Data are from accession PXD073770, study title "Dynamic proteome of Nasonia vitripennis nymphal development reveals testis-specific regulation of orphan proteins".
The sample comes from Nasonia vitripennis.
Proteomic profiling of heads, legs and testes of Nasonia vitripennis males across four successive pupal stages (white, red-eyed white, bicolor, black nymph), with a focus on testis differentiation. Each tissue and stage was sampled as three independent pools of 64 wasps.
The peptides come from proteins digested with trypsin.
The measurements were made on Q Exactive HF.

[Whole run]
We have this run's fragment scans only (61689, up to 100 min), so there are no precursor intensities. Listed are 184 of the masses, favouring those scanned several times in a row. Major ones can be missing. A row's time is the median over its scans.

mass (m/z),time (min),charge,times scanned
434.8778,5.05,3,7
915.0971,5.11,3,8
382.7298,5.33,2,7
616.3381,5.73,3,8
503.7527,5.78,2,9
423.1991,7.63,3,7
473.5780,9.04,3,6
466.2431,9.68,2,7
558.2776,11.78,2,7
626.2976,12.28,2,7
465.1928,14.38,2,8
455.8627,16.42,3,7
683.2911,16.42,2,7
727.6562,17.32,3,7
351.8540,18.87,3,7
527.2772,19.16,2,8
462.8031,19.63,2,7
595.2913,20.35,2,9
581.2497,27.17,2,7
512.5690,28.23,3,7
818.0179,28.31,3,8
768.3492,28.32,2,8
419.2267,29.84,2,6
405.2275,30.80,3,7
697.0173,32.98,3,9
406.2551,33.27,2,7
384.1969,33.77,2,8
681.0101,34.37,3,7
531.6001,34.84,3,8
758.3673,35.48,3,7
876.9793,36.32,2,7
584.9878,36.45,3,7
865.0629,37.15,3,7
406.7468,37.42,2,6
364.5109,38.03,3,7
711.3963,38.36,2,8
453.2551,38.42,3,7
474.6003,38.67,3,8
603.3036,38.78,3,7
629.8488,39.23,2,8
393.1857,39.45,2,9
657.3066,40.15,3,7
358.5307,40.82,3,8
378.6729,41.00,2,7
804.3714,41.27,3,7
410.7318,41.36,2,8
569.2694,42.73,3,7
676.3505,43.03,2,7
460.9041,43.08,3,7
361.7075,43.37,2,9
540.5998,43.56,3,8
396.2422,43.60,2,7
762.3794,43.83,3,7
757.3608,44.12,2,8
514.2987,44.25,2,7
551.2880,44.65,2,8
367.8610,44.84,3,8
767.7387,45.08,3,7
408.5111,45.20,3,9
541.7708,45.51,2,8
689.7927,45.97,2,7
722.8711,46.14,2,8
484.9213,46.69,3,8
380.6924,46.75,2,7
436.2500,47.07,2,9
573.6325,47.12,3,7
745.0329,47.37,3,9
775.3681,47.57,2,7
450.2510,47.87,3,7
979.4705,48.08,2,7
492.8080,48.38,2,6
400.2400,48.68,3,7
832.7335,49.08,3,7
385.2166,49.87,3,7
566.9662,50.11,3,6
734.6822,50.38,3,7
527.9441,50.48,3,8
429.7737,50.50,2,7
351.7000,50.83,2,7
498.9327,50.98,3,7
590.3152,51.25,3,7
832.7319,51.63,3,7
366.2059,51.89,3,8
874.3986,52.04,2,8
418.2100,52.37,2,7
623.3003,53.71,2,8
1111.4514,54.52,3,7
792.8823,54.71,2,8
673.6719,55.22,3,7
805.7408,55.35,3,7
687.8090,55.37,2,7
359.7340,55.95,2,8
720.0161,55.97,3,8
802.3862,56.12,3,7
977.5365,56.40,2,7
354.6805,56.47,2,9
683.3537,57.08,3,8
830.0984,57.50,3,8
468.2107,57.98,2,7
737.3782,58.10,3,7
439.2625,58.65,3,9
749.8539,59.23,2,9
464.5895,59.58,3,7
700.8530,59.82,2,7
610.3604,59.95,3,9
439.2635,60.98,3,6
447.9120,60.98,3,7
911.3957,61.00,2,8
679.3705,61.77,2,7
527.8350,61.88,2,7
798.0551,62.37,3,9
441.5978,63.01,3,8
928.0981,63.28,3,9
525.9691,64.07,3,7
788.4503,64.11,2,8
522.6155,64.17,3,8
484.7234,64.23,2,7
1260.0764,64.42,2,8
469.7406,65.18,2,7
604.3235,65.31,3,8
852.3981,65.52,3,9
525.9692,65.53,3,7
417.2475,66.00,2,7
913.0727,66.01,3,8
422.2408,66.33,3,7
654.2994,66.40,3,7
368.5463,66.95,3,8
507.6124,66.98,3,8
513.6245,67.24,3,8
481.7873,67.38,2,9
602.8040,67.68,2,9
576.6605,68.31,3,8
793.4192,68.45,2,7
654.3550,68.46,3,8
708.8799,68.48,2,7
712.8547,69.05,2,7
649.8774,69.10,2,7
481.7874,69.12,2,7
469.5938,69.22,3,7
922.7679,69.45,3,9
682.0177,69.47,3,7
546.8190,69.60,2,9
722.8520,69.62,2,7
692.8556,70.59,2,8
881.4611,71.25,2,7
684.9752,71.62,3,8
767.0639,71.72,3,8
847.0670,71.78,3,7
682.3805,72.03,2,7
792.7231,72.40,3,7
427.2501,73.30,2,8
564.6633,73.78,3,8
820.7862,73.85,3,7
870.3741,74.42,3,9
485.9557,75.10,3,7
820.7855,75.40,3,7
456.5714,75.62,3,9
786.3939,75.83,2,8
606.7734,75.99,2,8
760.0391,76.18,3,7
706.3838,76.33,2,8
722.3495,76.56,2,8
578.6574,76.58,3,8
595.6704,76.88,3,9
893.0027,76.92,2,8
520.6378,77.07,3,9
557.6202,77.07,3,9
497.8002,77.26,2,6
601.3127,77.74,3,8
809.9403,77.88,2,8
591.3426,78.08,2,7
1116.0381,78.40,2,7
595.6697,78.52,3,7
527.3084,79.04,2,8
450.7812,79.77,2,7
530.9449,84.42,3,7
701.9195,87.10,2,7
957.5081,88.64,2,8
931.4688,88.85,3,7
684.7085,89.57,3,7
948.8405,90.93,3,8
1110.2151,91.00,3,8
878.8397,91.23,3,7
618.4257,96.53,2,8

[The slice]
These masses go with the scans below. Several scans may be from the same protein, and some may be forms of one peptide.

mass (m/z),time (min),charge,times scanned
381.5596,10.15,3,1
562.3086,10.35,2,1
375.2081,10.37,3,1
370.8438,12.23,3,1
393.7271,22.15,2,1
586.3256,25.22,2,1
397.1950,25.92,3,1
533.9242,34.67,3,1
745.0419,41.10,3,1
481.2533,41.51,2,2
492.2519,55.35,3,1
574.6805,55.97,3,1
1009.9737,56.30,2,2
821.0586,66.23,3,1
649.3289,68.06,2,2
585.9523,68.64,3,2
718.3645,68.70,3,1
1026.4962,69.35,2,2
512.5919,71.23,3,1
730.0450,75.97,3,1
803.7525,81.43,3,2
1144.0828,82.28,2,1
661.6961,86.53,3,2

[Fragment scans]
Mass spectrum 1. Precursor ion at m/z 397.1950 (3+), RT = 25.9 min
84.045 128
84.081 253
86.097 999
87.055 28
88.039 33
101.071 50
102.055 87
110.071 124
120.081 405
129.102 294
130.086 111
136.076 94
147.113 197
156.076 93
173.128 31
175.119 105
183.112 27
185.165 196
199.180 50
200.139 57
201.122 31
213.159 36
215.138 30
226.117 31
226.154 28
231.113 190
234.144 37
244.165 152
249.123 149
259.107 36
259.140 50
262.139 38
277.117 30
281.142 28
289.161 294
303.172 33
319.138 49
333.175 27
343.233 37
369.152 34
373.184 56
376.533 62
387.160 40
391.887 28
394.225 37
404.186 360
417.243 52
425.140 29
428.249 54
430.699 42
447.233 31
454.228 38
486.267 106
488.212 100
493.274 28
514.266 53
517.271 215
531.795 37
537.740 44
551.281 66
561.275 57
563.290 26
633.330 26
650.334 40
Annotation: 147.113 y1; 262.139 y2; 333.175 y3; 551.281 y5; 373.184 y7²⁺; 430.699 y8²⁺; 488.212 y9²⁺; 537.740 y10²⁺; 213.159 b2; 129.102 y1-H2O; 130.086 y1-NH3; 185.165 a2; 425.140 int(DDGH); 84.081 imm K-NH3; 86.097 imm L/I; 88.039 imm D; 110.071 imm H; 120.081 imm F
Hits:
- LVDDGHFAADK isolated at M+2 [0.95]
Source protein: Spectrin beta chain (A0A7M7QK87)

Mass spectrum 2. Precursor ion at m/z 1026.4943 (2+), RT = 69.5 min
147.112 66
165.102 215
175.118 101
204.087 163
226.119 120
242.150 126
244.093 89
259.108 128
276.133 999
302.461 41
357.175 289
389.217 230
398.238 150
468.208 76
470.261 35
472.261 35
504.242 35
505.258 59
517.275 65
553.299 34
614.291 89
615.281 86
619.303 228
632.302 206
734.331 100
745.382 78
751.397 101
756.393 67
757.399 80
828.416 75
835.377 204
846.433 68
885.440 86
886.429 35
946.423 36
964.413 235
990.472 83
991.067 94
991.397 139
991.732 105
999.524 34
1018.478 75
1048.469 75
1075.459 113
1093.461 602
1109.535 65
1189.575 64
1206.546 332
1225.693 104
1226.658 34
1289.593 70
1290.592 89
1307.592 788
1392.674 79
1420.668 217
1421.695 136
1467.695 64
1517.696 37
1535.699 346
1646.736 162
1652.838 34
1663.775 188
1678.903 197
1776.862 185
Annotation: 147.112 y1; 505.258 y4; 619.303 y5; 734.331 y6; 835.377 y7; 964.413 y8; 1093.461 y9; 1206.546 y10; 1307.592 y11; 1420.668 y12; 1535.699 y13; 1663.775 y14; 276.133 b2; 389.217 b3; 517.275 b4; 632.302 b5; 745.382 b6; 846.433 b7; 1075.459 y9-H2O; 1289.593 y11-H2O; 1517.696 y13-H2O; 1646.736 y14-NH3; 259.108 b2-NH3; 614.291 b5-H2O; 615.281 b5-NH3; 828.416 b7-H2O; 242.150 int(QI); 244.093 int(QD); 357.175 int(IQD); 470.261 int(IQDI); 1290.592 y11-H2O+i
Hits:
- FQIQDITIEETDNQETK [0.99]
Source protein: Spectrin beta chain (A0A7M7QK87)

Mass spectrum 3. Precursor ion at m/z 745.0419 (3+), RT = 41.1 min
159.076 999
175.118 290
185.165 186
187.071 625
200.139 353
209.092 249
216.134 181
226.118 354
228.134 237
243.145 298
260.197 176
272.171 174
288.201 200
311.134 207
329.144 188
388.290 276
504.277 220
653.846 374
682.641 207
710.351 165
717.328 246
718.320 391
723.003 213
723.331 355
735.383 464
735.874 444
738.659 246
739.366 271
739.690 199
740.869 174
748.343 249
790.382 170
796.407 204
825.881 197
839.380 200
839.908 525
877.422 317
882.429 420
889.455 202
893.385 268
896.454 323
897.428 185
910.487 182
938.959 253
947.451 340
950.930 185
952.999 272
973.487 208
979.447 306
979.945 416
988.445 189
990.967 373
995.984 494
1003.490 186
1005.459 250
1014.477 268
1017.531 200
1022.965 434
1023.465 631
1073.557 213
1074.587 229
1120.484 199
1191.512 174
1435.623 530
Annotation: 175.118 y1; 653.846 y11²⁺; 839.908 y14²⁺; 896.454 y15²⁺; 952.999 y16²⁺; 329.144 b3; 311.134 b3-H2O; 739.366 parent-NH3³⁺
Hits:
- EAQLIEQDHPEEAAVIRER [0.80]
Source protein: Spectrin beta chain (A0A7M7QK87), if the peptide is right

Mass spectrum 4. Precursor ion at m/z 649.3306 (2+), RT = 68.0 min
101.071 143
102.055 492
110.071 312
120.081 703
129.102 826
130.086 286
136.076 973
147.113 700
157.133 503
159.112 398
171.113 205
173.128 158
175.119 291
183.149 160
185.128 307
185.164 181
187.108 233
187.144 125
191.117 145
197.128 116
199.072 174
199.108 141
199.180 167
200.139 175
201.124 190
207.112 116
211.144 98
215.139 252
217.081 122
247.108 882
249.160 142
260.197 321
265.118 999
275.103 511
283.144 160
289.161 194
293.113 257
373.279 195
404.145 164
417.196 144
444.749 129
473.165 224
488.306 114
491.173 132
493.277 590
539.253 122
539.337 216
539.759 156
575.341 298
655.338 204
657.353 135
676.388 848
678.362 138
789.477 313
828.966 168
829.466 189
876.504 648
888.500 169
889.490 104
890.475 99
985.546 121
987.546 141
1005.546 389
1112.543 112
Annotation: 147.113 y1; 260.197 y2; 373.279 y3; 488.306 y4; 575.341 y5; 676.388 y6; 789.477 y7; 876.504 y8; 1005.546 y9; 293.113 b2; 129.102 y1-H2O; 130.086 y1-NH3; 275.103 b2-H2O; 404.145 b3-H2O; 491.173 b4-H2O; 102.055 a1; 265.118 a2; 173.128 int(SL-CO); 187.144 int(LT-CO); 197.128 int(LT-H2O); 199.072 int(ES-H2O); 201.124 int(SL); 215.139 int(LT); 217.081 int(ES); 417.196 int(LTSD); 136.076 imm Y
Hits:
- EYESLTSDLLK [0.99]
Source protein: Spectrin beta chain (A0A7M7QK87)

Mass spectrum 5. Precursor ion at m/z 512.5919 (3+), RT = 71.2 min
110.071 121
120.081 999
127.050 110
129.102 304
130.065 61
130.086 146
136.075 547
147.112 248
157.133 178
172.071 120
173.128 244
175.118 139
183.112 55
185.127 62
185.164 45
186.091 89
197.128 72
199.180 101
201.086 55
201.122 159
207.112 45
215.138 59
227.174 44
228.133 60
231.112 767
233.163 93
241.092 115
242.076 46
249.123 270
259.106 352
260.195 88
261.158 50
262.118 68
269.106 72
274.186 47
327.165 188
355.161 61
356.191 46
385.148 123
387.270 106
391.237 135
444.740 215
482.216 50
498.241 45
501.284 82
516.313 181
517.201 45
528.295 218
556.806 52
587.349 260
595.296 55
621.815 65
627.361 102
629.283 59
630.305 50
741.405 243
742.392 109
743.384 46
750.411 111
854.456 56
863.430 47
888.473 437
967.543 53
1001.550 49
Annotation: 147.112 y1; 260.195 y2; 391.237 y3; 528.295 y4; 627.361 y5; 741.405 y6; 888.473 y7; 444.740 y7²⁺; 1001.550 y8; 501.284 y8²⁺; 129.102 y1-H2O; 130.086 y1-NH3; 621.815 y11-NH3²⁺; 259.106 b2-H2O; 517.201 b5-H2O; 249.123 a2; 172.071 int(GN); 173.128 int(SL-CO); 183.112 int(SL-H2O); 201.122 int(SL); 233.163 int(LF-CO); 261.158 int(LF); 262.118 int(FN); 269.106 int(HM); 482.216 int(NVHM); 498.241 int(FNVH); 110.071 imm H; 120.081 imm F
Hits:
- EFGNSLFNVHMLK [0.99]
Source protein: Spectrin beta chain (A0A7M7QK87)

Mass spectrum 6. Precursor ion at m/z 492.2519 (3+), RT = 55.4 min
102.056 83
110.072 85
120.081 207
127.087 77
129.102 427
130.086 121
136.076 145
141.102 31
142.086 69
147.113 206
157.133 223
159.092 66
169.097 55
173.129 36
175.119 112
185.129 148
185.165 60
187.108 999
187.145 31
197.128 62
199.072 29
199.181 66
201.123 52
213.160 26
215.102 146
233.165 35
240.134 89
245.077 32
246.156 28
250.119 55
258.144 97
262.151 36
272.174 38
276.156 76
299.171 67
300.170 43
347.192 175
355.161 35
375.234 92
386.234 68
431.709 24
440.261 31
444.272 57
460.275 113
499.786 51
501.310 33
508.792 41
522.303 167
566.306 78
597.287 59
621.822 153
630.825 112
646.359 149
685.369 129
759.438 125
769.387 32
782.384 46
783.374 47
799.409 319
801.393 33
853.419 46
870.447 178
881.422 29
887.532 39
Annotation: 147.113 y1; 276.156 y2; 347.192 y3; 460.275 y4; 646.359 y5; 759.438 y6; 887.532 y7; 444.272 y7²⁺; 508.792 y8²⁺; 566.306 y9²⁺; 630.825 y10²⁺; 215.102 b2; 129.102 y1-H2O; 130.086 y1-NH3; 258.144 y2-H2O; 499.786 y8-H2O²⁺; 621.822 y10-H2O²⁺; 187.108 a2; 157.133 int(IA-CO); 185.129 int(IA); 245.077 int(ED); 272.174 int(LW-CO); 300.170 int(LW); 102.056 imm E; 159.092 imm W
Hits:
- DVEDEKLWIAEK [0.99]
Source protein: Spectrin beta chain (A0A7M7QK87)

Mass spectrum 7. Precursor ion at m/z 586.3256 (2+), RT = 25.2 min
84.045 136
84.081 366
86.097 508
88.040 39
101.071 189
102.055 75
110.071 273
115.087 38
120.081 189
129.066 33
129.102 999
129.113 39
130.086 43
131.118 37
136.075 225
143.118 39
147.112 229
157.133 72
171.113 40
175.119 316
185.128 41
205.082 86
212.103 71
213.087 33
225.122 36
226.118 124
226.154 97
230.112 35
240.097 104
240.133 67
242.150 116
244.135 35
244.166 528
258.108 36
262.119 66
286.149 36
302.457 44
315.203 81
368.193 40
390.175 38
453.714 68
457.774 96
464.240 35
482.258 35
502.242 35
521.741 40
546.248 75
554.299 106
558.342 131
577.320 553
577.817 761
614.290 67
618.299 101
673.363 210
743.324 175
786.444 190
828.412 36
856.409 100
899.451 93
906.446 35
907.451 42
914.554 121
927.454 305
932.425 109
Annotation: 175.119 y1; 558.342 y5; 673.363 y6; 786.444 y7; 914.554 y8; 457.774 y8²⁺; 258.108 b2; 240.097 b2-H2O; 368.193 b3-H2O; 482.258 b4-NH3; 101.071 a1; 230.112 a2; 577.320 parent-H2O²⁺; 577.817 parent-NH3²⁺; 84.045 imm E-H2O; 84.081 imm K-NH3; 86.097 imm L/I; 88.040 imm D; 102.055 imm E; 129.113 imm R
Hits:
- QEKLDQLAAR [0.99]
Source protein: Spectrin beta chain (A0A7M7QK87)

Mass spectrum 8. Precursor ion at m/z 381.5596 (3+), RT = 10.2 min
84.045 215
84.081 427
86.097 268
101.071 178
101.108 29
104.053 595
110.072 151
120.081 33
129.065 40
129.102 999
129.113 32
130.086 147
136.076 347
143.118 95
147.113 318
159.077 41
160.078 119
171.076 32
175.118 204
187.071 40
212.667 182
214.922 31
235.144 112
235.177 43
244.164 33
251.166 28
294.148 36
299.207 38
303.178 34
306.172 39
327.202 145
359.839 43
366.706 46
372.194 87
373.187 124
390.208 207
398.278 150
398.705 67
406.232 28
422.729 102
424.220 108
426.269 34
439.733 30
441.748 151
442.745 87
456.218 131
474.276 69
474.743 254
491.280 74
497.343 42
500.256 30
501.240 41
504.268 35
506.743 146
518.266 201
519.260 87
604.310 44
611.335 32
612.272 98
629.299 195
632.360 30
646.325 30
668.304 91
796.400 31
Annotation: 175.118 y1; 303.178 y2; 390.208 y3; 518.266 y4; 646.325 y5; 299.207 b3; 398.278 b4; 497.343 b5; 372.194 y3-H2O; 500.256 y4-H2O; 501.240 y4-NH3; 629.299 y5-NH3; 84.045 imm Q-NH3; 84.081 imm K-NH3; 101.071 imm Q; 101.108 imm K; 129.113 imm R
Hits:
- VKAVVQQSQR [0.99]
Source protein: Spectrin beta chain (A0A7M7QK87)

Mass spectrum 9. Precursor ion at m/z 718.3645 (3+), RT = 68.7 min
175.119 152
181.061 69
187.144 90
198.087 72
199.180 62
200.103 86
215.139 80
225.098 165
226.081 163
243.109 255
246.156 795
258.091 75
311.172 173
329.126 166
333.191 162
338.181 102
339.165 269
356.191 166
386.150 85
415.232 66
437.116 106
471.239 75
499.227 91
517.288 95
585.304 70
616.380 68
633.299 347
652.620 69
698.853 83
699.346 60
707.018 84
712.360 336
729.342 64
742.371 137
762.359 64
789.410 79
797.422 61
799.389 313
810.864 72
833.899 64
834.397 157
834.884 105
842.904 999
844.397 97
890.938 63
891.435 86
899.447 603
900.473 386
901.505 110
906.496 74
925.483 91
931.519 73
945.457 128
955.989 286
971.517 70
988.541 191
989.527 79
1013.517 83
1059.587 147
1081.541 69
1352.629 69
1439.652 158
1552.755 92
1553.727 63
Annotation: 175.119 y1; 246.156 y2; 517.288 y4; 698.853 y11²⁺; 742.371 y12²⁺; 799.389 y13²⁺; 842.904 y14²⁺; 899.447 y15²⁺; 955.989 y16²⁺; 243.109 b2; 356.191 b3; 762.359 y6-NH3; 633.299 y10-H2O²⁺; 833.899 y14-H2O²⁺; 834.397 y14-NH3²⁺; 890.938 y15-NH3²⁺; 225.098 b2-H2O; 226.081 b2-NH3; 338.181 b3-H2O; 339.165 b3-NH3; 945.457 b16-H2O²⁺; 712.360 parent-H2O³⁺; 891.435 y15-NH3²⁺+i
Hits:
- QNLLSNSLNYQVFDRDAR [0.99]
Source protein: Spectrin beta chain (A0A7M7QK87)

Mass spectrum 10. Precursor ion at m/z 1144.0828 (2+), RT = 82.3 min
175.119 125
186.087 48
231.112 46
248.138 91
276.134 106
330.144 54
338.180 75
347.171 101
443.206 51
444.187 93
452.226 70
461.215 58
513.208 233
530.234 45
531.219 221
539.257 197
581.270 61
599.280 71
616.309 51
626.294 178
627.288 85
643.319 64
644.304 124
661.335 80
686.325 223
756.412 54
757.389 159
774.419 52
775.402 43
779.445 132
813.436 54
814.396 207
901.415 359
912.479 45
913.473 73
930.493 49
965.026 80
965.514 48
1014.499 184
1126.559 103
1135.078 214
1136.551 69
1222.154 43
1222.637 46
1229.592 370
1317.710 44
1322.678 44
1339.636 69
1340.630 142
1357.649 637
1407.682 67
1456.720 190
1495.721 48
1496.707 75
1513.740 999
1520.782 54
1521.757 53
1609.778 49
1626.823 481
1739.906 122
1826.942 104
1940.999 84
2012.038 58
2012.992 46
Annotation: 175.119 y1; 338.180 y2; 452.226 y3; 539.257 y4; 686.325 y5; 901.415 y7; 1014.499 y8; 1229.592 y10; 1357.649 y11; 1456.720 y12; 1513.740 y13; 1626.823 y14; 1739.906 y15; 1826.942 y16; 1940.999 y17; 2012.038 y18; 276.134 b2; 347.171 b3; 461.215 b4; 661.335 b6; 774.419 b7; 1339.636 y11-H2O; 1340.630 y11-NH3; 1495.721 y13-H2O; 1496.707 y13-NH3; 330.144 b3-NH3; 443.206 b4-H2O; 444.187 b4-NH3; 530.234 b5-H2O; 531.219 b5-NH3; 643.319 b6-H2O; 644.304 b6-NH3; 756.412 b7-H2O; 757.389 b7-NH3; 913.473 b9-NH3; 248.138 a2; 1135.078 parent-H2O²⁺; 186.087 int(AN)
Hits:
- QFANSLLGVQSQLSQFSNYR [0.99]
Source protein: Spectrin beta chain (A0A7M7QK87)

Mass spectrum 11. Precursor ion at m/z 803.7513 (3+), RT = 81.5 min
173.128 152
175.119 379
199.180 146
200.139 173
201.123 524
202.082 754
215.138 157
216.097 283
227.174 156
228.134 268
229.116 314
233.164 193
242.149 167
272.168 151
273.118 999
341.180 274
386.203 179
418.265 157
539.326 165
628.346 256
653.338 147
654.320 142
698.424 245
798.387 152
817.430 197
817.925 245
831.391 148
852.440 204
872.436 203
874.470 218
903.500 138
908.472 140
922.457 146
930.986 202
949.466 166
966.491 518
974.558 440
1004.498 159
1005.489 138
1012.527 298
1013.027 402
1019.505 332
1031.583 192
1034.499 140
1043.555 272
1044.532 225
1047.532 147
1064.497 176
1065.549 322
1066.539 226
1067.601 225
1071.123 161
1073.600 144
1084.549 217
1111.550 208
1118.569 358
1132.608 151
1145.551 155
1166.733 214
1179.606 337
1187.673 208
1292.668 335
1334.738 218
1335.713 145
Annotation: 418.265 y4; 903.500 y8; 974.558 y9; 1073.600 y10; 1187.673 y11; 1334.738 y12; 817.430 y15²⁺; 930.986 y17²⁺; 1012.527 y18²⁺; 202.082 b2; 273.118 b3; 386.203 b4; 1004.498 b9; 201.123 y4-NH3²⁺; 872.436 b8-H2O; 817.925 y15²⁺+i; 1013.027 y18²⁺+i
Hits:
- SNAIYNLNNAFNVAEDKLGLTK [0.99]
Source protein: Spectrin beta chain (A0A7M7QK87)

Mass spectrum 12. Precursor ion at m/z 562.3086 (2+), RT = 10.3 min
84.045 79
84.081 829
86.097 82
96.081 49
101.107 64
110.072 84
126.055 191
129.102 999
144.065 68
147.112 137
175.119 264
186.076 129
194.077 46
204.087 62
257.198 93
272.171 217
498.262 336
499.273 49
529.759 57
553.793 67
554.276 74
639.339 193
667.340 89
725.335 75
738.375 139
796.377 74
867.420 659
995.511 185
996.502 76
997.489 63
Annotation: 175.119 y1; 667.340 y5; 796.377 y6; 867.420 y7; 995.511 y8; 498.262 y8²⁺; 257.198 b2; 101.107 a1; 553.793 parent-NH3²⁺; 84.045 imm E-H2O; 84.081 imm K-NH3; 86.097 imm L/I
Hits:
- KKAESIYER [0.99]
Source protein: Spectrin beta chain (A0A7M7QK87)

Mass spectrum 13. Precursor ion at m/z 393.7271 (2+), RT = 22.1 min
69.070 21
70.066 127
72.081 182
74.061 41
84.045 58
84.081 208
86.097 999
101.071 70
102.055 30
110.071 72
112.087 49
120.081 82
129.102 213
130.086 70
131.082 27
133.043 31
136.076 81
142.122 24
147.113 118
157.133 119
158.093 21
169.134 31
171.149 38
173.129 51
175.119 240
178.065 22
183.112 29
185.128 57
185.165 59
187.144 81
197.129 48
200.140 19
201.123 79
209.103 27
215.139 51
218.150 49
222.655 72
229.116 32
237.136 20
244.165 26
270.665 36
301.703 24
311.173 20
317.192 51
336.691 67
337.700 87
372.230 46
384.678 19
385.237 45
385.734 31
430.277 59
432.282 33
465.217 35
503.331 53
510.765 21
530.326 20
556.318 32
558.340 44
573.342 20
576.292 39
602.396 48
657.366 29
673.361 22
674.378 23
Compared with scan 7, this peptide measures about 385.20 Da lighter. Shared peaks include that scan's y1, y5 and y6.
Annotation: 175.119 y1; 317.192 y3; 430.277 y4; 558.340 y5; 673.361 y6; 229.116 b2; 158.093 y1-NH3; 201.123 a2; 84.045 imm Q-NH3; 86.097 imm L/I; 101.071 imm Q; 112.087 imm R-NH3
Hits:
- LDQLAAR [0.99]
Source protein: Spectrin beta chain (A0A7M7QK87)

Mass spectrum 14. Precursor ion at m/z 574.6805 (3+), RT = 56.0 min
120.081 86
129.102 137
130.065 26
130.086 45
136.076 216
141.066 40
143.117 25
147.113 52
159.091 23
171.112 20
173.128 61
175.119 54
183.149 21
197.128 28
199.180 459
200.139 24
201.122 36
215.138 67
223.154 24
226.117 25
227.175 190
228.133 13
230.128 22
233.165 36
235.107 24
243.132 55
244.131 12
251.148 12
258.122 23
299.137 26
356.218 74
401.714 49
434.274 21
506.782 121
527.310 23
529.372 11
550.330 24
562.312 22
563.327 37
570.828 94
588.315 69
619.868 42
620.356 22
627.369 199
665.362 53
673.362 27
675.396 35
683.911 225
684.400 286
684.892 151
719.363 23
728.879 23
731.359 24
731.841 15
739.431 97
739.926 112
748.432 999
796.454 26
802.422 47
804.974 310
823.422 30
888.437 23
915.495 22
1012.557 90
Annotation: 147.113 y1; 527.310 y9²⁺; 570.828 y10²⁺; 627.369 y11²⁺; 683.911 y12²⁺; 748.432 y13²⁺; 804.974 y14²⁺; 227.175 b2; 356.218 b3; 129.102 y1-H2O; 130.086 y1-NH3; 562.312 y10-NH3²⁺; 675.396 y12-NH3²⁺; 739.431 y13-H2O²⁺; 739.926 y13-NH3²⁺; 796.454 y14-NH3²⁺; 199.180 a2; 173.128 int(LS-CO); 201.122 int(LS); 215.138 int(LE-CO); 243.132 int(LE)
Hits:
- LLEILSGERLPRPTK [0.99]
Source protein: Spectrin beta chain (A0A7M7QK87)

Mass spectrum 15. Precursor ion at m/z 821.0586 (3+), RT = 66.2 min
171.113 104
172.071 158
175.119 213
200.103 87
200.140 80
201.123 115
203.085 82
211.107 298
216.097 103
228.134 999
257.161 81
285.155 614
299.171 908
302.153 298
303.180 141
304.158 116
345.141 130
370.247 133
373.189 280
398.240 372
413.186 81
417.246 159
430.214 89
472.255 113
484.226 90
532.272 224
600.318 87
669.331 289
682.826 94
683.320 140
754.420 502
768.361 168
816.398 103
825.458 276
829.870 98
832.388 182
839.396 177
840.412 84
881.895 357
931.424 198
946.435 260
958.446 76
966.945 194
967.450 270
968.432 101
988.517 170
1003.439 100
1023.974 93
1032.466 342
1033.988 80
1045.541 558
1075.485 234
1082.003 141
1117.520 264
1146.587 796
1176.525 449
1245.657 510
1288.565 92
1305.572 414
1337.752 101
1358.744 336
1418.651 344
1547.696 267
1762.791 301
Annotation: 175.119 y1; 304.158 y2; 417.246 y3; 532.272 y4; 669.331 y5; 832.388 y6; 946.435 y7; 1075.485 y8; 1176.525 y9; 1305.572 y10; 1418.651 y11; 1547.696 y12; 1762.791 y14; 881.895 y14²⁺; 931.424 y15²⁺; 966.945 y16²⁺; 1032.466 y17²⁺; 1082.003 y18²⁺; 1117.520 y19²⁺; 228.134 b2; 299.171 b3; 398.240 b4; 600.318 b6; 829.870 y13-NH3²⁺; 958.446 y16-NH3²⁺; 211.107 b2-NH3; 200.140 a2; 370.247 a4; 171.113 int(AV); 200.103 int(QA); 203.085 int(MA); 216.097 int(SQ); 302.153 int(AVM); 345.141 int(SQE); 373.189 int(AVMA); 430.214 int(QAVM); 967.450 y16²⁺+i
Hits:
- VQAVMAVSQELETENYHDIER [0.99]
Source protein: Spectrin beta chain (A0A7M7QK87)

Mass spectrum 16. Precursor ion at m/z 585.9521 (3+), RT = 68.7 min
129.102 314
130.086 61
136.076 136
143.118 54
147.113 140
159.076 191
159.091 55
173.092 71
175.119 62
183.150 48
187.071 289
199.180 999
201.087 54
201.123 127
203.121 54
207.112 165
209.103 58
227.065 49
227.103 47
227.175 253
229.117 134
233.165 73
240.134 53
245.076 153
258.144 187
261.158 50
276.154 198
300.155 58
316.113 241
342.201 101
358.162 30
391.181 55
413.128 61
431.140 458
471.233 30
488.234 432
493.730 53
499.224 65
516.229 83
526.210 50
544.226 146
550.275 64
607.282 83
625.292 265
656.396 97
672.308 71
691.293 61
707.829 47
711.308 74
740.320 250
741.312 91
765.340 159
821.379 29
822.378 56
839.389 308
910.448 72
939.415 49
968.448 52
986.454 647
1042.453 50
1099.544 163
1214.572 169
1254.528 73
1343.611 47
Annotation: 147.113 y1; 276.154 y2; 391.181 y3; 488.234 y4; 625.292 y5; 740.320 y6; 839.389 y7; 986.454 y8; 493.730 y8²⁺; 1099.544 y9; 550.275 y9²⁺; 1214.572 y10; 1343.611 y11; 672.308 y11²⁺; 707.829 y12²⁺; 765.340 y13²⁺; 227.175 b2; 342.201 b3; 129.102 y1-H2O; 130.086 y1-NH3; 258.144 y2-H2O; 607.282 y5-H2O; 821.379 y7-H2O; 968.448 y8-H2O; 199.180 a2; 159.076 int(DA-CO); 173.092 int(AE-CO); 187.071 int(DA); 201.087 int(AE); 201.123 int(LD-CO); 227.065 int(ED-H2O); 229.117 int(LD); 233.165 int(IF-CO); 245.076 int(ED); 261.158 int(IF); 300.155 int(LDA); 316.113 int(DAE); 358.162 int(EDI); 431.140 int(DAED)
Hits:
- LLDAEDIFVDHPDEK [0.99]
Source protein: Spectrin beta chain (A0A7M7QK87)

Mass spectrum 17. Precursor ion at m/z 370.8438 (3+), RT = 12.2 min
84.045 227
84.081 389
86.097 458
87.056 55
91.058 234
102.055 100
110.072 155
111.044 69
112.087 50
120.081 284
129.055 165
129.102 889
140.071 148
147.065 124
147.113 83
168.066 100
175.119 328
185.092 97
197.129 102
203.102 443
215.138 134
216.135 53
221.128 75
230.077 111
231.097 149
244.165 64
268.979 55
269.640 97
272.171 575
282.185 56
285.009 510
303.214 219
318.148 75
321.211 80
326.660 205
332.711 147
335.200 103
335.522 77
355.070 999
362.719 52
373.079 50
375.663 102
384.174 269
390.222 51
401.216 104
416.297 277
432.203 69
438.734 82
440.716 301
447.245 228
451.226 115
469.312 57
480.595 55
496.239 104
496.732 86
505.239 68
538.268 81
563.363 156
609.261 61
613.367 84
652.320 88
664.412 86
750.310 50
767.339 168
Annotation: 175.119 y1; 272.171 y2; 401.216 y3; 538.268 y4; 269.640 y4²⁺; 652.320 y5; 326.660 y5²⁺; 767.339 y6; 384.174 y6²⁺; 440.716 y7²⁺; 505.239 y8²⁺; 231.097 b2; 318.148 y5-NH3²⁺; 750.310 y6-NH3; 375.663 y6-NH3²⁺; 432.203 y7-NH3²⁺; 496.239 y8-H2O²⁺; 496.732 y8-NH3²⁺; 203.102 a2; 84.045 imm E-H2O; 86.097 imm L/I; 87.056 imm N; 102.055 imm E; 110.072 imm H; 112.087 imm R-NH3
Hits:
- TEIDNHEPR [0.99]
Source protein: Spectrin beta chain (A0A7M7QK87)

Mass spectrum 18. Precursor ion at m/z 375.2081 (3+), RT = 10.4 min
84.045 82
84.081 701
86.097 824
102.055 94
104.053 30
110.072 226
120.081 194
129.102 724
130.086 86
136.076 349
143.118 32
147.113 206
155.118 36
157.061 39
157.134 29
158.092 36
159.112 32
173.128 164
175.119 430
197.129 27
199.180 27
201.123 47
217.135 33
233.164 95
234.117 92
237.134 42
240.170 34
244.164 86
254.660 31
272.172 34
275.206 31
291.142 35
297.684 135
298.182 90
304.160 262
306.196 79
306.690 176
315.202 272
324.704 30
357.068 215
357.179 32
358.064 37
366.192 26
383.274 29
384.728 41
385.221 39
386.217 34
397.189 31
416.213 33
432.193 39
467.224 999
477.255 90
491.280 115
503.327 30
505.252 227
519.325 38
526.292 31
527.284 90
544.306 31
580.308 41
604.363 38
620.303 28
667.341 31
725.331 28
Annotation: 175.119 y1; 304.160 y2; 467.224 y3; 234.117 y3²⁺; 580.308 y4; 667.341 y5; 129.102 b2²⁺; 544.306 b5; 158.092 y1-NH3; 240.170 b2-NH3; 526.292 b5-H2O; 527.284 b5-NH3; 173.128 int(SI-CO); 201.123 int(SI); 416.213 int(KAES); 84.045 imm E-H2O; 84.081 imm K-NH3; 86.097 imm L/I; 102.055 imm E; 136.076 imm Y
Hits:
- KKAESIYER [0.99]
Source protein: Spectrin beta chain (A0A7M7QK87)

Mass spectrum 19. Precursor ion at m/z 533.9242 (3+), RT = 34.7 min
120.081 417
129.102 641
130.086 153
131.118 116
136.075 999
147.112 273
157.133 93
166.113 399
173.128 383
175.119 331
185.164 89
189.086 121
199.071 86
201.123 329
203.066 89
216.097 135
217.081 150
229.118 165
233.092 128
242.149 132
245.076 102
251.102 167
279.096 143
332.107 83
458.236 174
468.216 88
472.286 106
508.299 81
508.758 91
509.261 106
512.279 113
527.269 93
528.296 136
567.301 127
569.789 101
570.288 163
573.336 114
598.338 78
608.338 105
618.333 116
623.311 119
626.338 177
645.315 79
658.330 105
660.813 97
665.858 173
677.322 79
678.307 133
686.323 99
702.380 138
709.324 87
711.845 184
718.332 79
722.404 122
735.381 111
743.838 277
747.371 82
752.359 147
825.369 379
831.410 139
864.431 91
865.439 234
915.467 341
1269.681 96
Annotation: 147.112 y1; 686.323 y11²⁺; 743.838 y12²⁺; 229.118 b2; 129.102 y1-H2O; 130.086 y1-NH3; 677.322 y11-H2O²⁺; 718.332 b6-H2O; 201.123 a2; 332.107 int(DES); 136.075 imm Y
Hits:
- IDESYKELQEM(ox)AK [0.90]
Source protein: Spectrin beta chain (A0A7M7QK87)

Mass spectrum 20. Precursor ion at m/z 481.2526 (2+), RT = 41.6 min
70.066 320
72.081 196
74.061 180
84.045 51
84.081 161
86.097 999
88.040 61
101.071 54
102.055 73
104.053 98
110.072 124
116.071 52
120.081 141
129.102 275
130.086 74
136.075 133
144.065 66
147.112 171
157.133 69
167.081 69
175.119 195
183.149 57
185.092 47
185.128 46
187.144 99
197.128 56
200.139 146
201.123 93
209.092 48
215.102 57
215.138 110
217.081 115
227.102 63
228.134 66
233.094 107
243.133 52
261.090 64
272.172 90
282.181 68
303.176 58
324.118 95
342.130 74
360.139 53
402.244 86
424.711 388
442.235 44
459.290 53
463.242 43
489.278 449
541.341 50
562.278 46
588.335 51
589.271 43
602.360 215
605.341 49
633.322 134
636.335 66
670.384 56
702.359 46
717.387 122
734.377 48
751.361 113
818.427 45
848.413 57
Annotation: 175.119 y1; 303.176 y2; 402.244 y3; 489.278 y4; 602.360 y5; 717.387 y6; 818.427 y7; 144.065 b1; 360.139 b3; 227.102 b2-H2O; 342.130 b3-H2O; 116.071 a1; 72.081 imm V; 74.061 imm T; 84.045 imm Q-NH3; 86.097 imm L/I; 88.040 imm D; 101.071 imm Q
Hits:
- (ac)-TTDISVQR [0.99]
Source protein: Spectrin beta chain (A0A7M7QK87)

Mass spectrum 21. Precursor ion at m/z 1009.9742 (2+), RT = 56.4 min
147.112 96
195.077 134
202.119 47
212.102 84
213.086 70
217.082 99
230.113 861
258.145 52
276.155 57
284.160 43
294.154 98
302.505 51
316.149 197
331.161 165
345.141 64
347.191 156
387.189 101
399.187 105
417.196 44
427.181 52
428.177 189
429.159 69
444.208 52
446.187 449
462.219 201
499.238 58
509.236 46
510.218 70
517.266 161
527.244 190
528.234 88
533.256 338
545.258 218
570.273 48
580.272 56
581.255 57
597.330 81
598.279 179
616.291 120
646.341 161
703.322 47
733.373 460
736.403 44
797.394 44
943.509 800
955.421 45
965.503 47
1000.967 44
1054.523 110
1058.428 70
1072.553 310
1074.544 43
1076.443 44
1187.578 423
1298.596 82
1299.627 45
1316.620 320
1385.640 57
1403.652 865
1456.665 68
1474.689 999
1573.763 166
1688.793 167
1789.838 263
Annotation: 147.112 y1; 276.155 y2; 347.191 y3; 462.219 y4; 533.256 y5; 646.341 y6; 733.373 y7; 943.509 y9; 1072.553 y10; 1187.578 y11; 1316.620 y12; 1403.652 y13; 1474.689 y14; 1573.763 y15; 1688.793 y16; 1789.838 y17; 230.113 b2; 331.161 b3; 446.187 b4; 545.258 b5; 616.291 b6; 703.322 b7; 1076.443 b10; 258.145 y2-H2O; 444.208 y4-H2O; 1385.640 y13-H2O; 212.102 b2-H2O; 213.086 b2-NH3; 428.177 b4-H2O; 429.159 b4-NH3; 527.244 b5-H2O; 528.234 b5-NH3; 598.279 b6-H2O; 1058.428 b10-H2O; 202.119 a2; 1000.967 parent-H2O²⁺; 217.082 int(TD); 316.149 int(TDV); 345.141 int(QTD); 387.189 int(TDVA)
Hits:
- TQTDVASEDEPISLADAEK [0.99]
Source protein: Spectrin beta chain (A0A7M7QK87)

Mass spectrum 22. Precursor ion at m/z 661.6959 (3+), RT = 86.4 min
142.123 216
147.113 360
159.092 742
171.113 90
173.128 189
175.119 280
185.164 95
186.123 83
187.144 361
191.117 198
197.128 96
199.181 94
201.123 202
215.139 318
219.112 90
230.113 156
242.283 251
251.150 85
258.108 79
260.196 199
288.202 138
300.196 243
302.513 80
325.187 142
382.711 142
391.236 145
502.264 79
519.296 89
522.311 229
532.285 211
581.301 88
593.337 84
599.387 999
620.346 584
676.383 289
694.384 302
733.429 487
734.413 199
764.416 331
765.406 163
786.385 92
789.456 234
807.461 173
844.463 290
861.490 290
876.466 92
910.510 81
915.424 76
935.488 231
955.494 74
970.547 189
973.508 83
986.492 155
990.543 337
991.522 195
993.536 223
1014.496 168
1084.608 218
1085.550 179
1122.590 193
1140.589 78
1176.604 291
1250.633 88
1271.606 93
Annotation: 147.113 y1; 260.196 y2; 391.236 y3; 519.296 y4; 620.346 y5; 733.429 y6; 861.490 y7; 990.543 y8; 1176.604 y9; 764.416 y12²⁺; 935.488 y15²⁺; 215.139 b2; 593.337 b5; 694.384 b6; 807.461 b7; 993.536 b8; 1122.590 b9; 1250.633 b10; 502.264 y4-NH3; 844.463 y7-NH3; 973.508 y8-NH3; 876.466 y14-NH3²⁺; 197.128 b2-H2O; 325.187 b3-H2O; 676.383 b6-H2O; 789.456 b7-H2O; 187.144 a2; 230.113 int(TQ); 251.150 int(IH); 258.108 int(EQ); 159.092 imm W
Hits:
- ITQIHTIWEQLTQMLK [0.99]
Source protein: Spectrin beta chain (A0A7M7QK87)

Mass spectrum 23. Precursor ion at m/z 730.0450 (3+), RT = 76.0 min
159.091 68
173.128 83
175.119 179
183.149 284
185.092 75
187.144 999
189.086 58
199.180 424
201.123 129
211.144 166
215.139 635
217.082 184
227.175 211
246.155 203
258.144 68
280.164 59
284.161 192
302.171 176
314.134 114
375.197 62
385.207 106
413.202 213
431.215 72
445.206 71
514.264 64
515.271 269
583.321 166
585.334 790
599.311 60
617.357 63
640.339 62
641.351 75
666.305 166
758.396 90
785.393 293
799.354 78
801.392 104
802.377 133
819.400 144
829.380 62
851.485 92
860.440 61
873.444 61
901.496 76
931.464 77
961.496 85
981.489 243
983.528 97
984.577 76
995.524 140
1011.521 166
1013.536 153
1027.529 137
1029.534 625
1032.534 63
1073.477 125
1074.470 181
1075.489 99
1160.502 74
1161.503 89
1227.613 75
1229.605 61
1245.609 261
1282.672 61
Annotation: 901.496 y8; 1032.534 y9; 1282.672 y11; 873.444 y15²⁺; 981.489 y17²⁺; 227.175 b2; 258.144 y2-NH3; 199.180 a2
Hits:
- LLTDDYGKHLMGVEDLLQK [0.90]
Source protein: Spectrin beta chain (A0A7M7QK87)

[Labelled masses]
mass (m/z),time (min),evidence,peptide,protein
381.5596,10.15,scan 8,VKAVVQQSQR,Spectrin beta chain (A0A7M7QK87)
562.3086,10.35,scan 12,KKAESIYER,Spectrin beta chain (A0A7M7QK87)
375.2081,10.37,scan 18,KKAESIYER,Spectrin beta chain (A0A7M7QK87)
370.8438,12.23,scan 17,TEIDNHEPR,Spectrin beta chain (A0A7M7QK87)
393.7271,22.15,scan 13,LDQLAAR,Spectrin beta chain (A0A7M7QK87)
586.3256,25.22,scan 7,QEKLDQLAAR,Spectrin beta chain (A0A7M7QK87)
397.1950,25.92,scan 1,LVDDGHFAADK isolated at M+2,Spectrin beta chain (A0A7M7QK87)
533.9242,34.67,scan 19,IDESYKELQEM(ox)AK,Spectrin beta chain (A0A7M7QK87)
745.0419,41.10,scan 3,EAQLIEQDHPEEAAVIRER (uncertain),"Spectrin beta chain (A0A7M7QK87), if the peptide is right"
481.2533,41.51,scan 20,(ac)-TTDISVQR,Spectrin beta chain (A0A7M7QK87)
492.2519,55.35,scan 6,DVEDEKLWIAEK,Spectrin beta chain (A0A7M7QK87)
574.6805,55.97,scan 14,LLEILSGERLPRPTK,Spectrin beta chain (A0A7M7QK87)
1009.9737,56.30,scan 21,TQTDVASEDEPISLADAEK,Spectrin beta chain (A0A7M7QK87)
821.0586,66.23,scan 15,VQAVMAVSQELETENYHDIER,Spectrin beta chain (A0A7M7QK87)
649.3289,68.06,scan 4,EYESLTSDLLK,Spectrin beta chain (A0A7M7QK87)
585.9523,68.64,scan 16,LLDAEDIFVDHPDEK,Spectrin beta chain (A0A7M7QK87)
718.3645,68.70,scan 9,QNLLSNSLNYQVFDRDAR,Spectrin beta chain (A0A7M7QK87)
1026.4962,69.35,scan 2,FQIQDITIEETDNQETK,Spectrin beta chain (A0A7M7QK87)
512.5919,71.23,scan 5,EFGNSLFNVHMLK,Spectrin beta chain (A0A7M7QK87)
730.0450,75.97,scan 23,LLTDDYGKHLMGVEDLLQK,Spectrin beta chain (A0A7M7QK87)
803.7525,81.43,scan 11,SNAIYNLNNAFNVAEDKLGLTK,Spectrin beta chain (A0A7M7QK87)
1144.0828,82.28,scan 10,QFANSLLGVQSQLSQFSNYR,Spectrin beta chain (A0A7M7QK87)
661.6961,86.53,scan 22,ITQIHTIWEQLTQMLK,Spectrin beta chain (A0A7M7QK87)

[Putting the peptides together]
- Scans 1, 2, 4, 5, 6, 7, 8, 9, 10, 11, 12, 13, 14, 15, 16, 17, 18, 19, 20, 21, 22 and 23: 21 peptides of Spectrin beta chain (A0A7M7QK87). These scans cover residues 2-9, 87-101, 153-169, 224-260, 302-312, 325-344, 413-422, 474-494, 547-565, 580-589, 823-835, 1033-1048, 1077-1095, 1160-1177, 1233-1243, 1246-1254, 1493-1504, 1512-1524 and 1532-1540 of its 2313 residues. Scan 3 may belong here too.